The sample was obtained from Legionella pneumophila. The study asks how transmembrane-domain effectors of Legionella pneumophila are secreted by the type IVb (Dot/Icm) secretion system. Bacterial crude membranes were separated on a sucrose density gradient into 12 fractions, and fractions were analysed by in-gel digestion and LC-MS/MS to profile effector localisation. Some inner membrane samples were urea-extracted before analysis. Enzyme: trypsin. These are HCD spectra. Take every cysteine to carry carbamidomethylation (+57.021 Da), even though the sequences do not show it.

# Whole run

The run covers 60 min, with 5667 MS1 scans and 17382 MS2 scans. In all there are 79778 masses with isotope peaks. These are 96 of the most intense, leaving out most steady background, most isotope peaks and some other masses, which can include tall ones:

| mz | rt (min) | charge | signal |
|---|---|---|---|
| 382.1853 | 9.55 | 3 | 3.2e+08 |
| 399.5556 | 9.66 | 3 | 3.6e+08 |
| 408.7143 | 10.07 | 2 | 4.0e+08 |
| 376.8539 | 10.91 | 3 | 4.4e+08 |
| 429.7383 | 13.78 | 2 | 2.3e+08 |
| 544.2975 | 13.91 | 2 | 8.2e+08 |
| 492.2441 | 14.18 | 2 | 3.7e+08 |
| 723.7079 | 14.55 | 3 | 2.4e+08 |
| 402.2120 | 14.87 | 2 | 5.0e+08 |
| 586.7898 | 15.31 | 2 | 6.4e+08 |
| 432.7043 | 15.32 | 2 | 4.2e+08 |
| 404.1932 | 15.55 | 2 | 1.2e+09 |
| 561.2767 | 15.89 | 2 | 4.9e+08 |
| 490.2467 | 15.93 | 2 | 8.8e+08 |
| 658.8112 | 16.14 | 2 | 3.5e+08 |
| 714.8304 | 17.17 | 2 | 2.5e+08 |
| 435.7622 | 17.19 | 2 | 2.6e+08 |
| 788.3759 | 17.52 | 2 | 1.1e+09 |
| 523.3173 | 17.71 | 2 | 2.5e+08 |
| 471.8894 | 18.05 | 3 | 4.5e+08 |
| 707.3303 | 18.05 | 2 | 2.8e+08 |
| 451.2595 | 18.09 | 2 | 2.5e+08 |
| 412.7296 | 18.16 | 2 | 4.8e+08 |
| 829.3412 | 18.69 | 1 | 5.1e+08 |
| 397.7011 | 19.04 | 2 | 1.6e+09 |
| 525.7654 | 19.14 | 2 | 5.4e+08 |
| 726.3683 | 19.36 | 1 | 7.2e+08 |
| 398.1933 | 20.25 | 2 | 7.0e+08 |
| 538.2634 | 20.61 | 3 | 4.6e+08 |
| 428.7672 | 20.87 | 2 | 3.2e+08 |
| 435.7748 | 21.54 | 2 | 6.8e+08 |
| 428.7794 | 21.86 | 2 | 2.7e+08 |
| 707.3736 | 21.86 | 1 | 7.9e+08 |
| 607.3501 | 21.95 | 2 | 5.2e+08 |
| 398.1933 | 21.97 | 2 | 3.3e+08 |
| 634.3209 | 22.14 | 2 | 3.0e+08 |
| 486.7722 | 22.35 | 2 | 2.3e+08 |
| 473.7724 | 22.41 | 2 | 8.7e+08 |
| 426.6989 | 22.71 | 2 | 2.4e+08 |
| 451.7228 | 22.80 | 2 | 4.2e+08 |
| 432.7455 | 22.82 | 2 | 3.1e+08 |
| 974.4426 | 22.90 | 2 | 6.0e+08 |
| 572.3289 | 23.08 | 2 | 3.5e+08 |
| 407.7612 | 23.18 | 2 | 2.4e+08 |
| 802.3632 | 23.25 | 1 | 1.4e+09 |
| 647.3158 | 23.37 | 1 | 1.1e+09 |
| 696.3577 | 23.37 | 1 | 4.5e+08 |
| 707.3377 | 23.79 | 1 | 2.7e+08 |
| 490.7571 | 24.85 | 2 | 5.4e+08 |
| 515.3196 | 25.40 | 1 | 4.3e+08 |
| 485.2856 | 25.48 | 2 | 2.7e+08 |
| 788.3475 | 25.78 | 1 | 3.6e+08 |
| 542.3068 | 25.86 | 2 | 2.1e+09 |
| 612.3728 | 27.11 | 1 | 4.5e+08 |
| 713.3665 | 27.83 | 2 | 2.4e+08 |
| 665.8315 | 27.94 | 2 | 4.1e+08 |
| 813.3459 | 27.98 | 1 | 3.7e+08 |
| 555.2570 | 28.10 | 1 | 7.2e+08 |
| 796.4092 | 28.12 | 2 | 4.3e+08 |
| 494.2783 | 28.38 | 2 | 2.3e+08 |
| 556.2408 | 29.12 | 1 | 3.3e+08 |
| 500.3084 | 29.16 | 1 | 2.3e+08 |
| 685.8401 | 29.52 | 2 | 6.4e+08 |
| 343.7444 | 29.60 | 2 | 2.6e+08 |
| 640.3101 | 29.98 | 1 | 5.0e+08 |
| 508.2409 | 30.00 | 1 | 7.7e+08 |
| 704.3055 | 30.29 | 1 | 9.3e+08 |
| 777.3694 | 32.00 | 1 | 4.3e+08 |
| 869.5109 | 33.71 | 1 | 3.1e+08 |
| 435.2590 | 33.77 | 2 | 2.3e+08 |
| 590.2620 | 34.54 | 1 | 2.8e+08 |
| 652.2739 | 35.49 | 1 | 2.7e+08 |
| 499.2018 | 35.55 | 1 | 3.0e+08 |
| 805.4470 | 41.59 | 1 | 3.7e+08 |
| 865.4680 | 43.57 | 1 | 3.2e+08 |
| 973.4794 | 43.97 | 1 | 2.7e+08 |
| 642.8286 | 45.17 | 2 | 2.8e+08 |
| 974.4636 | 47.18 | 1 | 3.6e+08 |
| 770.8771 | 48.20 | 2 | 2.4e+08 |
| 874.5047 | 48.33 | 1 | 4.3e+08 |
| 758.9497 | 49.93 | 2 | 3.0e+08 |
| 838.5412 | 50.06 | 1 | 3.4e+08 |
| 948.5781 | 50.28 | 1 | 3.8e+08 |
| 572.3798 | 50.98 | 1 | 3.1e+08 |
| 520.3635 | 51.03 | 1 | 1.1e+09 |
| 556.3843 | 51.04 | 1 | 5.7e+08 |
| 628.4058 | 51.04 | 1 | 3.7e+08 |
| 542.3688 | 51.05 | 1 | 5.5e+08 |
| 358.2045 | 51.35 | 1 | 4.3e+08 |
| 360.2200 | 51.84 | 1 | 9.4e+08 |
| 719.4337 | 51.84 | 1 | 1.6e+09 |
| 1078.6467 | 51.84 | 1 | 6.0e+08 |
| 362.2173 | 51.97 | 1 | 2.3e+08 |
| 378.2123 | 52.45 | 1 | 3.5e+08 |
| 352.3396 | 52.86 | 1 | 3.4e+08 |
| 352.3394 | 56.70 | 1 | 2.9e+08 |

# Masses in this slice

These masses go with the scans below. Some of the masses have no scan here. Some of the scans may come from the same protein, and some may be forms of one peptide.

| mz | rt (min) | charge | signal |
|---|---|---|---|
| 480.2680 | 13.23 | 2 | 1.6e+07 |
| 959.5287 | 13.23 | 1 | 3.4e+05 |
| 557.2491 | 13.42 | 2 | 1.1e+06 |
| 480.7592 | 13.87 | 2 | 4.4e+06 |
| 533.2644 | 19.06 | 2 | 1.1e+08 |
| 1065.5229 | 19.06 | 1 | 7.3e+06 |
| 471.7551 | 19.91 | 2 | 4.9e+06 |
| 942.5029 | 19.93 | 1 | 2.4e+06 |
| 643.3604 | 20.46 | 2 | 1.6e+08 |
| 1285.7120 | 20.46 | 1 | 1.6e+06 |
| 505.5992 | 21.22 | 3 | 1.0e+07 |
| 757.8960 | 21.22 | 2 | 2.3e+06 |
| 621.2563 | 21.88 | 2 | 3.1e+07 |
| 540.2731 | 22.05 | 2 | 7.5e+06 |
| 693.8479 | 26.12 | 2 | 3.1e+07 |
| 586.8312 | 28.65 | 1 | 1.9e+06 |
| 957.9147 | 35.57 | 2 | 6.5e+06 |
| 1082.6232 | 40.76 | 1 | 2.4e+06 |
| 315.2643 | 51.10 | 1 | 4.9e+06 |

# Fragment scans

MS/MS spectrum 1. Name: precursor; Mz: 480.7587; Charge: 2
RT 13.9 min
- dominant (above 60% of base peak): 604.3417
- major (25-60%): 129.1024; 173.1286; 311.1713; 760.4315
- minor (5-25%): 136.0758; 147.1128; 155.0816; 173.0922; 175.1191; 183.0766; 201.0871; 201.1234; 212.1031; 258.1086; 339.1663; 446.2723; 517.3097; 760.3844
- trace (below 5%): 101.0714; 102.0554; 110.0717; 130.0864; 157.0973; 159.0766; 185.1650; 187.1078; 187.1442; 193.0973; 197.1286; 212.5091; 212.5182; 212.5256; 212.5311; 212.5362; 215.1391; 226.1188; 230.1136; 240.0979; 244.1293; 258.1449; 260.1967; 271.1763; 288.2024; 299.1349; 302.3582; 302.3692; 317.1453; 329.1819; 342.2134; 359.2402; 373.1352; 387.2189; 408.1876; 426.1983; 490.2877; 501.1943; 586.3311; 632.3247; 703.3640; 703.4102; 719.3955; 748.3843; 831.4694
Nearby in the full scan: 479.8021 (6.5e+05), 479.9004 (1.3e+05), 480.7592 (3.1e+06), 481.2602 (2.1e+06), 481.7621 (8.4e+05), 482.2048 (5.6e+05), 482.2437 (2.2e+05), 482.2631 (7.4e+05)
Annotation:
175.1191  y1
288.2024  y2
359.2402  y3
446.2723  y4
517.3097  y5
604.3417  y6
703.4102  y7
760.4315  y8
831.4694  y9
201.0871  b2
258.1086  b3
271.1763  y2-NH3
342.2134  y3-NH3
586.3311  y6-H2O
183.0766  b2-H2O
240.0979  b3-H2O
339.1663  b4-H2O
426.1983  b5-H2O
102.0554  a1
173.0922  a2
230.1136  a3
129.1024  internal GV-CO
157.0973  internal GV
159.0766  internal SA
187.1078  internal VS
226.1188  internal GVS-H2O
244.1293  internal GVS
258.1449  internal VSA
317.1453  internal SASA
Best candidate: Q(+0.98)AGVSASAIR, probability 99%
Protein: IcmE protein (icmE, O53087)

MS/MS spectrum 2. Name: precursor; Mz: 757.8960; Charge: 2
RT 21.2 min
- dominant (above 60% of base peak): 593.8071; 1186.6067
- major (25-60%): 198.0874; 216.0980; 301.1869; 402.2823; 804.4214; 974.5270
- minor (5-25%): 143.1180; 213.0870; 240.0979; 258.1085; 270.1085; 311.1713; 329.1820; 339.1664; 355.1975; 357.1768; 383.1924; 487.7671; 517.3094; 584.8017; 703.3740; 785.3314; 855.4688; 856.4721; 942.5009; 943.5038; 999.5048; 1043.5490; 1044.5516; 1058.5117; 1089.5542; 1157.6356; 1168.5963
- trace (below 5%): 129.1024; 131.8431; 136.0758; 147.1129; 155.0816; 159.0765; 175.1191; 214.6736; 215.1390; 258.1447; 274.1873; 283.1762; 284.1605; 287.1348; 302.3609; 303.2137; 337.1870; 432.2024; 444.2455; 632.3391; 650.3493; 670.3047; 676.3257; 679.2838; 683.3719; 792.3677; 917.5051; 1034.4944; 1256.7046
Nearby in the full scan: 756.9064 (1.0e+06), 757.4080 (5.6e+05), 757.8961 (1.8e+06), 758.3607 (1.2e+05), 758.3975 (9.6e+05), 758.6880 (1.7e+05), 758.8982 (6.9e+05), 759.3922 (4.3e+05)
Annotation:
147.1129  y1
303.2137  y2
402.2823  y3
517.3094  y4
632.3391  y5
703.3740  y6
804.4214  y7
917.5051  y8
974.5270  y9
487.7671  y9 2+
1089.5542  y10
1186.6067  y11
593.8071  y11 2+
650.3493  y12 2+
159.0765  b2
216.0980  b3
329.1820  b4
129.1024  y1-H2O
1168.5963  y11-H2O
584.8017  y11-H2O 2+
198.0874  b3-H2O
311.1713  b4-H2O
676.3257  b14-NH3 2+
301.1869  a4
213.0870  internal PD
215.1390  internal IT
258.1447  internal SGL
270.1085  internal PDG
355.1975  internal SGLP
383.1924  internal GLPD
Best candidate: ASGLPDGITADDVRK, probability 99%
Protein: IcmE protein (icmE, O53087)

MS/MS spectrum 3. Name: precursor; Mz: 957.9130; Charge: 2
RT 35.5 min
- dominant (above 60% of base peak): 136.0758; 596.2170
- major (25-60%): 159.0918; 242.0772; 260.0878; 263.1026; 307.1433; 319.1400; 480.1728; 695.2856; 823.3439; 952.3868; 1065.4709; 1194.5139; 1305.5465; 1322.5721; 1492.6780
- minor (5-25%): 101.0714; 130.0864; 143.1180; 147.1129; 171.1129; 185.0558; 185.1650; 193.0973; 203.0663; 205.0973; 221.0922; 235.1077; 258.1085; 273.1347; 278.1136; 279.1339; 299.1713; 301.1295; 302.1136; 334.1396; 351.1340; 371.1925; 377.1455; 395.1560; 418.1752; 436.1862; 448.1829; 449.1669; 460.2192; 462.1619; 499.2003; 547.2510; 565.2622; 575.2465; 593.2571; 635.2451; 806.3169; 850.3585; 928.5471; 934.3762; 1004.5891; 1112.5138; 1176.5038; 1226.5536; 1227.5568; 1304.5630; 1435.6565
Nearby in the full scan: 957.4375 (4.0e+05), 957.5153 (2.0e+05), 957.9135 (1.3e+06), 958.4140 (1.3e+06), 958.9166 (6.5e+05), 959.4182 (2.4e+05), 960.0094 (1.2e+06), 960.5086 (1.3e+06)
Annotation:
147.1129  y1
307.1433  y2
436.1862  y3
596.2170  y4
695.2856  y5
823.3439  y6
952.3868  y7
1065.4709  y8
1194.5139  y9
1322.5721  y10
1435.6565  y11
1492.6780  y12
203.0663  b2
260.0878  b3
480.1728  b5
593.2571  b6
850.3585  b8
130.0864  y1-NH3
418.1752  y3-H2O
806.3169  y6-NH3
934.3762  y7-H2O
1176.5038  y9-H2O
1304.5630  y10-H2O
1305.5465  y10-NH3
185.0558  b2-H2O
242.0772  b3-H2O
462.1619  b5-H2O
575.2465  b6-H2O
565.2622  a6
143.1180  internal GL-CO
171.1129  internal GL
193.0973  internal GY-CO
221.0922  internal GY
258.1085  internal QE
278.1136  internal GYG
299.1713  internal GLQ
371.1925  internal LQE
101.0714  immonium Q
136.0758  immonium Y
Best candidate: DSGYGLQELEQVCECK, probability 99%
Protein: IcmE protein (icmE, O53087)

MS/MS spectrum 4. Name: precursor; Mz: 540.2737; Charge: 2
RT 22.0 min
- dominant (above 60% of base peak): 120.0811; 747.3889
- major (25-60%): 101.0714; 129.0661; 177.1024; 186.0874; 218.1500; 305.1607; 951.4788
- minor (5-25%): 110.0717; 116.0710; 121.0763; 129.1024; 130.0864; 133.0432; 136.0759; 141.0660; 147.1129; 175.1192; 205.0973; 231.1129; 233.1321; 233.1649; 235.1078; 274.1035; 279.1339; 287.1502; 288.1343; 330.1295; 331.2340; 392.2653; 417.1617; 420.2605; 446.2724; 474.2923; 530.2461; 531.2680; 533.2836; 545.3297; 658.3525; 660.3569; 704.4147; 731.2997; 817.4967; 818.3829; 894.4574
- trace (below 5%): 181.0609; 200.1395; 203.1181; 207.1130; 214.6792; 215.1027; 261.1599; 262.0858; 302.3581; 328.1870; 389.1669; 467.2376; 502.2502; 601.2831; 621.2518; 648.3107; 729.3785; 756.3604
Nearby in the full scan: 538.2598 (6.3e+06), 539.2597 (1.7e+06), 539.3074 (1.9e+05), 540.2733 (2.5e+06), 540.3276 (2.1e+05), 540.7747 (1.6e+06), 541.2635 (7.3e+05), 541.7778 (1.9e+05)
Annotation:
147.1129  y1
218.1500  y2
331.2340  y3
474.2923  y4
545.3297  y5
660.3569  y6
747.3889  y7
894.4574  y8
951.4788  y9
129.0661  b2
186.0874  b3
129.1024  y1-H2O
130.0864  y1-NH3
200.1395  y2-H2O
729.3785  y7-H2O
467.2376  y9-H2O 2+
731.2997  b8-H2O
101.0714  a2
531.2680  p-H2O 2+
177.1024  internal GF-CO
205.0973  internal GF
207.1130  internal FS-CO
215.1027  internal AE(+14.02)
235.1078  internal FS
274.1035  internal SDA
328.1870  internal AE(+14.02)I
330.1295  internal DAE(+14.02)
417.1617  internal SDAE(+14.02)
120.0811  immonium F
Best candidate: GAGFSDAE(+14.02)IAK, probability 90%
Protein: IcmE protein (icmE, O53087)

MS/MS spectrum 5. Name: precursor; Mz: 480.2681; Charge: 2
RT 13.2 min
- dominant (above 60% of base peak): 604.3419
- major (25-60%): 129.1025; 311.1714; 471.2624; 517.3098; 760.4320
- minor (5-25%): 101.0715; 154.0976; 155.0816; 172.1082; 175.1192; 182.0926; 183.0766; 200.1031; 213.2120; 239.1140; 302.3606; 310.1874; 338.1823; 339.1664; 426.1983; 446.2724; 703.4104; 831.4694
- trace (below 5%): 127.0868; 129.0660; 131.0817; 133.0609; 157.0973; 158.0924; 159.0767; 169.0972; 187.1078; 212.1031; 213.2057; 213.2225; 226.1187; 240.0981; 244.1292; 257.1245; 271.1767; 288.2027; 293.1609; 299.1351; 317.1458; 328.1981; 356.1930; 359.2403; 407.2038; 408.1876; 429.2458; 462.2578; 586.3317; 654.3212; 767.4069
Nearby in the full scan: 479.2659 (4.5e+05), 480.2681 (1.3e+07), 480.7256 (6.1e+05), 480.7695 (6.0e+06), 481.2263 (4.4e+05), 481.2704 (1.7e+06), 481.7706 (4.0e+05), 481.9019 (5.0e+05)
Relative to scan 1, the neutral mass is about 0.98 Da lighter. Shared peaks include scan 1's y2, y3, y4, y5, y6, y7, y8 and y9. Moved by the same mass: scan 1's b2 to 200.1031, b3 to 257.1245.
Annotation:
175.1192  y1
288.2027  y2
359.2403  y3
446.2724  y4
517.3098  y5
604.3419  y6
703.4104  y7
760.4320  y8
831.4694  y9
200.1031  b2
257.1245  b3
356.1930  b4
158.0924  y1-NH3
271.1767  y2-NH3
429.2458  y4-NH3
586.3317  y6-H2O
182.0926  b2-H2O
183.0766  b2-NH3
239.1140  b3-H2O
240.0981  b3-NH3
338.1823  b4-H2O
339.1664  b4-NH3
426.1983  b5-NH3
654.3212  b8-H2O
767.4069  b9-H2O
101.0715  a1
172.1082  a2
328.1981  a4
471.2624  p-H2O 2+
129.0660  internal AG
129.1025  internal GV-CO
131.0817  internal SA-CO
157.0973  internal GV
159.0767  internal SA
169.0972  internal VS-H2O
187.1078  internal VS
226.1187  internal GVS-H2O
244.1292  internal GVS
317.1458  internal SASA
Best candidate: QAGVSASAIR, probability 99%
Protein: IcmE protein (icmE, O53087)

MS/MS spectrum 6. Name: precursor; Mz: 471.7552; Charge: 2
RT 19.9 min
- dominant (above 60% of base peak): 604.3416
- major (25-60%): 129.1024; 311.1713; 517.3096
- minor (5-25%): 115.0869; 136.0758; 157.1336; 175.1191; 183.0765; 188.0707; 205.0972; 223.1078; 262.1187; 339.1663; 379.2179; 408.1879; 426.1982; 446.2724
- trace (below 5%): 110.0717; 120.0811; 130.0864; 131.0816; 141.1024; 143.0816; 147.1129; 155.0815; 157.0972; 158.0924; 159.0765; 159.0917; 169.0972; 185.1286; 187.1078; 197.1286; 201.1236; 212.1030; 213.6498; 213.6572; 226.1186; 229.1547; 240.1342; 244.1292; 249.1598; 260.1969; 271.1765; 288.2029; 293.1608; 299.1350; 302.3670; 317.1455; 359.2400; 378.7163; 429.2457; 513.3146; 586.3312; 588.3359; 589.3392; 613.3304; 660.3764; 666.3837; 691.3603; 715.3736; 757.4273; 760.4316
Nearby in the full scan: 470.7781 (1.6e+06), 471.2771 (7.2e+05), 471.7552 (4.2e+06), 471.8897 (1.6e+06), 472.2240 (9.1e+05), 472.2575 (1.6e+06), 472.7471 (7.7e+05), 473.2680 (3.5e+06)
Relative to scan 5, this peptide measures about 17.03 Da lighter. Recurring here: that scan's y1, y2, y3, y4, y5, y6 and y8. Shifted by that mass: scan 5's b2 to 183.0765, b4 to 339.1663.
Annotation:
175.1191  y1
288.2029  y2
359.2400  y3
446.2724  y4
517.3096  y5
604.3416  y6
760.4316  y8
183.0765  b2
339.1663  b4
426.1982  b5
158.0924  y1-NH3
271.1765  y2-NH3
429.2457  y4-NH3
586.3312  y6-H2O
408.1879  b5-H2O
155.0815  a2
212.1030  a3
311.1713  a4
129.1024  internal GV-CO
131.0816  internal SA-CO
157.0972  internal GV
157.1336  internal AI-CO
159.0765  internal SA
169.0972  internal VS-H2O
185.1286  internal AI
187.1078  internal VS
226.1186  internal GVS-H2O
244.1292  internal GVS
317.1455  internal SASA
Best candidate: (-17.03)-QAGVSASAIR, probability 99%
Protein: IcmE protein (icmE, O53087)

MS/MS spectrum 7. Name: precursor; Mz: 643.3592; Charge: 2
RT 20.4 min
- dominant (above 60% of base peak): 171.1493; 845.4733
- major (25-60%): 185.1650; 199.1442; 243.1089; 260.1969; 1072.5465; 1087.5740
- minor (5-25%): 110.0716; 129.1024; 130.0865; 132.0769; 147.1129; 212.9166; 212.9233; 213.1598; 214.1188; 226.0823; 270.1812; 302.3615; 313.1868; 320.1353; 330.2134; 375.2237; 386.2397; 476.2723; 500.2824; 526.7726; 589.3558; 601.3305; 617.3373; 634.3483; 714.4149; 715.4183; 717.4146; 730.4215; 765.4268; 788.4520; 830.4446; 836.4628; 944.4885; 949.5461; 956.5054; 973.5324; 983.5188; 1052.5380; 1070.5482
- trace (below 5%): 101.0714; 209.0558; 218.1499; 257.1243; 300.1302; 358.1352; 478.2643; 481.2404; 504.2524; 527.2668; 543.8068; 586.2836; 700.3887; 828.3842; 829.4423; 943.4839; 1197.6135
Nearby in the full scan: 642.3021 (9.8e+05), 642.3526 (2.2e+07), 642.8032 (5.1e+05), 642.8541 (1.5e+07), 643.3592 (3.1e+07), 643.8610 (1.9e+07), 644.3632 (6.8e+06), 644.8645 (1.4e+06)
Annotation:
147.1129  y1
260.1969  y2
375.2237  y3
476.2723  y4
589.3558  y5
717.4146  y6
788.4520  y7
845.4733  y8
973.5324  y9
1087.5740  y10
199.1442  b2
313.1868  b3
129.1024  y1-H2O
130.0865  y1-NH3
700.3887  y6-NH3
956.5054  y9-NH3
478.2643  y9-H2O 2+
1070.5482  y10-NH3
481.2404  b5-NH3
171.1493  a2
634.3483  p-H2O 2+
214.1188  internal VN
243.1089  internal NQ
257.1243  internal QGA
300.1302  internal NQG
101.0714  immonium Q
Best candidate: VVNQGAQLTDLK, probability 99%
Protein: IcmE protein (icmE, O53087)

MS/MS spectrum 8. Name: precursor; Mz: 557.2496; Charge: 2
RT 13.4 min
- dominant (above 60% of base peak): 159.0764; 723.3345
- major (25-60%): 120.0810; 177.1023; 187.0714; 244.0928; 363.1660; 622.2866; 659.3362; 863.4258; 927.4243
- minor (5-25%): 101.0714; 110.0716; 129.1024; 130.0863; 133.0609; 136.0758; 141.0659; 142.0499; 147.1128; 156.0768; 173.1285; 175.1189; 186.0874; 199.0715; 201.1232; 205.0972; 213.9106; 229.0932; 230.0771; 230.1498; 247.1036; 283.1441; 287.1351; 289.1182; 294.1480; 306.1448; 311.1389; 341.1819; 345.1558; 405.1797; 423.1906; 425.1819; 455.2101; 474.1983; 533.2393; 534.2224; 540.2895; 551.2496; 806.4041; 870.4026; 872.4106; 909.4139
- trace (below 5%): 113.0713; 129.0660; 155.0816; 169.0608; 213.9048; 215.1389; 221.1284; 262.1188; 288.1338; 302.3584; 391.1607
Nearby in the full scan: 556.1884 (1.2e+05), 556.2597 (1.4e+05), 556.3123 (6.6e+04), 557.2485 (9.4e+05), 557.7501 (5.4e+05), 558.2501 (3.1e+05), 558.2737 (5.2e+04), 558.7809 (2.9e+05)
Annotation:
147.1128  y1
294.1480  y2
423.1906  y3
551.2496  y4
622.2866  y5
723.3345  y6
870.4026  y7
927.4243  y8
187.0714  b2
244.0928  b3
391.1607  b4
129.1024  y1-H2O
130.0863  y1-NH3
230.1498  y2-CH4SO
405.1797  y3-H2O
533.2393  y4-H2O
534.2224  y4-NH3
659.3362  y6-CH4SO
806.4041  y7-CH4SO
863.4258  y8-CH4SO
909.4139  y8-H2O
455.2101  y8-H2O 2+
169.0608  b2-H2O
474.1983  b5-H2O
159.0764  a2
363.1660  a4
129.0660  internal AG
177.1023  internal GF-CO
205.0972  internal GF
288.1338  internal GFT-H2O
306.1448  internal GFT
101.0714  immonium Q
120.0810  immonium F
Best candidate: N(+0.98)AGFTAQEM(+15.99)K, probability 98%
Protein: IcmE protein (icmE, O53087)

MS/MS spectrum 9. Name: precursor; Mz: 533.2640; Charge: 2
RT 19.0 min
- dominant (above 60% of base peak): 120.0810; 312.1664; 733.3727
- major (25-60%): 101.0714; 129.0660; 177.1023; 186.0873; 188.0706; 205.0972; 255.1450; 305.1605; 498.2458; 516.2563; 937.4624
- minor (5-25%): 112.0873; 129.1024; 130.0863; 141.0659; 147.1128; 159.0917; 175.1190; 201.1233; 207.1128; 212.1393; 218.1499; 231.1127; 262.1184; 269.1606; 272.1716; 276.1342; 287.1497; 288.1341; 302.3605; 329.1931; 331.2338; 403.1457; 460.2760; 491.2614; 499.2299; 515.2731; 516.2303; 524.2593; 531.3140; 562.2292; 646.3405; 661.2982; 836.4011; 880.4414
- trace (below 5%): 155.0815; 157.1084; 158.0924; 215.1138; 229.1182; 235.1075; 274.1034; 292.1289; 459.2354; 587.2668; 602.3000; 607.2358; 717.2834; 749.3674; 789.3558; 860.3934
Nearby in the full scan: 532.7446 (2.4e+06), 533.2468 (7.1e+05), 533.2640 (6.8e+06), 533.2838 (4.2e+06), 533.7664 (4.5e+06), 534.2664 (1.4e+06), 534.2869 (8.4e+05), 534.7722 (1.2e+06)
Relative to scan 4, the neutral mass is about 14.02 Da lighter. Shared peaks include scan 4's b2, b3, y1, y2 and y3. Moved by the same mass: that scan's y4 to 460.2760, y5 to 531.3140, y6 to 646.3405, y7 to 733.3727, y8 to 880.4414.
Annotation:
147.1128  y1
218.1499  y2
331.2338  y3
460.2760  y4
531.3140  y5
646.3405  y6
733.3727  y7
880.4414  y8
937.4624  y9
129.0660  b2
186.0873  b3
129.1024  y1-H2O
130.0863  y1-NH3
201.1233  y2-NH3
717.2834  b8-H2O
101.0714  a2
158.0924  a3
524.2593  p-H2O 2+
177.1023  internal GF-CO
205.0972  internal GF
207.1128  internal FS-CO
235.1075  internal FS
274.1034  internal SDA
276.1342  internal AGF
292.1289  internal GFS
403.1457  internal SDAE
120.0810  immonium F
Best candidate: GAGFSDAEIAK, probability 99%
Protein: IcmE protein (icmE, O53087)

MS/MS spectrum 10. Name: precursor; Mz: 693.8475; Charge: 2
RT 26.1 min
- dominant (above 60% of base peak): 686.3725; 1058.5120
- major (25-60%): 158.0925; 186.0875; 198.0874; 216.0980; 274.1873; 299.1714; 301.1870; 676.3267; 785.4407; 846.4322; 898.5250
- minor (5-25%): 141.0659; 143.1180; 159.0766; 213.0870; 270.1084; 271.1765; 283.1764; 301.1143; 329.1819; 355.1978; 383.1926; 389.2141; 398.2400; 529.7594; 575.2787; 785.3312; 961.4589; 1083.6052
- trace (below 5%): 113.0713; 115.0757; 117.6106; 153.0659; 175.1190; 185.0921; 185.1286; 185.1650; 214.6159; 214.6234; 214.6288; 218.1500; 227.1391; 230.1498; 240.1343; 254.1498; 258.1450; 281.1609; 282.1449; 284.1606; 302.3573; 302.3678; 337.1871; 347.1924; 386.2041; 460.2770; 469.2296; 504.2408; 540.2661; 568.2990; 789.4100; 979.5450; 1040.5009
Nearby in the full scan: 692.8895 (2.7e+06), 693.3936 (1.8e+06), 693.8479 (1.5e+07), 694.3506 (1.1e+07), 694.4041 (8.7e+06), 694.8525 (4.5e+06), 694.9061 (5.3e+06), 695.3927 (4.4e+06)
Relative to scan 2, this peptide measures about 128.10 Da lighter. The peaks in common include that scan's b2, b3 and b4. Moved by the same mass: that scan's y2 to 175.1190 (y1 here), y3 to 274.1873 (y2 here), y4 to 389.2141 (y3 here), y5 to 504.2408 (y4 here), y6 to 575.2787 (y5 here).
Annotation:
175.1190  y1
274.1873  y2
389.2141  y3
504.2408  y4
575.2787  y5
676.3267  y6
789.4100  y7
846.4322  y8
961.4589  y9
1058.5120  y10
529.7594  y10 2+
159.0766  b2
216.0980  b3
329.1819  b4
158.0925  y1-NH3
386.2041  y7-H2O 2+
1040.5009  y10-H2O
141.0659  b2-H2O
198.0874  b3-H2O
301.1870  a4
185.0921  internal PD-CO
213.0870  internal PD
240.1343  internal SGL-H2O
258.1450  internal SGL
270.1084  internal PDG
355.1978  internal SGLP
383.1926  internal GLPD
Best candidate: ASGLPDGITADDVR, probability 99%
Protein: IcmE protein (icmE, O53087)

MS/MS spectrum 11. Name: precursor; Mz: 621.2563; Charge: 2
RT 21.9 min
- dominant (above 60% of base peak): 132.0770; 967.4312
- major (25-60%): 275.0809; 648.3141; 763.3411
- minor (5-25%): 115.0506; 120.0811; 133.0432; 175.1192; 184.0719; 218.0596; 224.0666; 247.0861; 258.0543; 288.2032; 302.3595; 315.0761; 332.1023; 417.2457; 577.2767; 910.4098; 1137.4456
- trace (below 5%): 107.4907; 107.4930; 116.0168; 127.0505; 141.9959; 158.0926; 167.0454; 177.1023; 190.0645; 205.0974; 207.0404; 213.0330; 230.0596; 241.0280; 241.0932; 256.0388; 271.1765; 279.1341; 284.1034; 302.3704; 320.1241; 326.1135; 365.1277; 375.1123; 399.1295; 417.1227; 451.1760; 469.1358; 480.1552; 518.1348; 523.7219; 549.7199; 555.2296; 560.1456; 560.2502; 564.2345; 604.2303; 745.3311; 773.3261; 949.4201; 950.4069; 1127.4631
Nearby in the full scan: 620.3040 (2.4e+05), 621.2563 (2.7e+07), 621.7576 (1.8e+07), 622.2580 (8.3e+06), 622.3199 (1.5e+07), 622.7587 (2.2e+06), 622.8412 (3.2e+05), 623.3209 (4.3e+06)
Annotation:
175.1192  y1
288.2032  y2
417.2457  y3
577.2767  y4
648.3141  y5
763.3411  y6
910.4098  y7
967.4312  y8
1127.4631  y9
564.2345  y9 2+
275.0809  b2
332.1023  b3
158.0926  y1-NH3
271.1765  y2-NH3
560.2502  y4-NH3
745.3311  y6-H2O
949.4201  y8-H2O
950.4069  y8-NH3
555.2296  y9-H2O 2+
258.0543  b2-NH3
315.0761  b3-NH3
247.0861  a2
177.1023  internal GF-CO
190.0645  internal CG-CO
205.0974  internal GF
218.0596  internal CG
320.1241  internal GFD
365.1277  internal CGF
480.1552  internal CGFD
120.0811  immonium F
133.0432  immonium C(cam)
Best candidate: NCGFDACELR, probability 99%
Protein: IcmE protein (icmE, O53087)

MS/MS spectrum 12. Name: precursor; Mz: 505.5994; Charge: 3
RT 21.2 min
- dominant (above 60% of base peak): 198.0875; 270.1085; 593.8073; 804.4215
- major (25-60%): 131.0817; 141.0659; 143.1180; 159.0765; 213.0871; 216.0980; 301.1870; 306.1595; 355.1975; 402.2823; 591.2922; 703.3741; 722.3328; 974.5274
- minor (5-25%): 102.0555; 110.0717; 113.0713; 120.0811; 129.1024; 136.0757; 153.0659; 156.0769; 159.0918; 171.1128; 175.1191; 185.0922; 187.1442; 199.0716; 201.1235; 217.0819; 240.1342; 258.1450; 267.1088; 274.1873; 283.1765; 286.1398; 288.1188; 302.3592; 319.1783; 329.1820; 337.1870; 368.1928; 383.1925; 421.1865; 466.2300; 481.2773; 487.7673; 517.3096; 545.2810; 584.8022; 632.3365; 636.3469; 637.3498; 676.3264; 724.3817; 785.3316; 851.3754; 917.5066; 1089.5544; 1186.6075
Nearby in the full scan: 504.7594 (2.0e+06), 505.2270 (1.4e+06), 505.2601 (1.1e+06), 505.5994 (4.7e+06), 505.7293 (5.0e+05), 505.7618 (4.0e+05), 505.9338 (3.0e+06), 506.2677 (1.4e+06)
The same neutral mass as scan 2, at another charge and at about the same time. The peaks in common include scan 2's y6, y7, y8, y9, y9 2+, y10, y11 and y11 2+.
Annotation:
402.2823  y3
517.3096  y4
632.3365  y5
703.3741  y6
804.4215  y7
917.5066  y8
974.5274  y9
487.7673  y9 2+
1089.5544  y10
545.2810  y10 2+
1186.6075  y11
593.8073  y11 2+
159.0765  b2
216.0980  b3
329.1820  b4
129.1024  y1-H2O
584.8022  y11-H2O 2+
141.0659  b2-H2O
198.0875  b3-H2O
676.3264  b14-NH3 2+
131.0817  a2
301.1870  a4
143.1180  internal GL-CO
171.1128  internal GL
185.0922  internal PD-CO
213.0871  internal PD
240.1342  internal SGL-H2O
258.1450  internal SGL
270.1085  internal PDG
286.1398  internal DGI
288.1188  internal TAD
355.1975  internal SGLP
383.1925  internal GLPD
Best candidate: ASGLPDGITADDVRK, probability 99%
Protein: IcmE protein (icmE, O53087)

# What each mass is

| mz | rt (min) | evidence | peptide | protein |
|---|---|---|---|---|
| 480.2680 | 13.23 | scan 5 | QAGVSASAIR | icmE |
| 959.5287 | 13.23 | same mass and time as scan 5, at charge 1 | QAGVSASAIR | icmE |
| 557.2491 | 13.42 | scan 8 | N(+0.98)AGFTAQEM(+15.99)K | icmE |
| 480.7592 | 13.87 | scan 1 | Q(+0.98)AGVSASAIR | icmE |
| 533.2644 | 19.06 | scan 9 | GAGFSDAEIAK | icmE |
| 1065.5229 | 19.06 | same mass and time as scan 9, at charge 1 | GAGFSDAEIAK | icmE |
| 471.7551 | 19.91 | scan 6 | (-17.03)-QAGVSASAIR | icmE |
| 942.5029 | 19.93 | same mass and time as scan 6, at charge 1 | (-17.03)-QAGVSASAIR | icmE |
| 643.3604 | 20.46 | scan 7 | VVNQGAQLTDLK | icmE |
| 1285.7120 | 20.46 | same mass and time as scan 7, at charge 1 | VVNQGAQLTDLK | icmE |
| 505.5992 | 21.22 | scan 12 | ASGLPDGITADDVRK | icmE |
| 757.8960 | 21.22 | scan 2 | ASGLPDGITADDVRK | icmE |
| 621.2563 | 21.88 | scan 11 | NCGFDACELR | icmE |
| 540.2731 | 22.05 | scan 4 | GAGFSDAE(+14.02)IAK | icmE |
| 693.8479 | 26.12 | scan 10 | ASGLPDGITADDVR | icmE |
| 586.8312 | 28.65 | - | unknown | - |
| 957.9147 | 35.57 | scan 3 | DSGYGLQELEQVCECK | icmE |
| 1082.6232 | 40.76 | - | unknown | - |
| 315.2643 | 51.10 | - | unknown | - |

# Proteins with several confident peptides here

- Scans 1, 2, 3, 4, 5, 6, 7, 8, 9, 10, 11 and 12: 8 peptides of IcmE protein (icmE, O53087). These scans cover residues 152-163, 173-188, 212-231, 242-267 and 280-289 of its 1048 residues.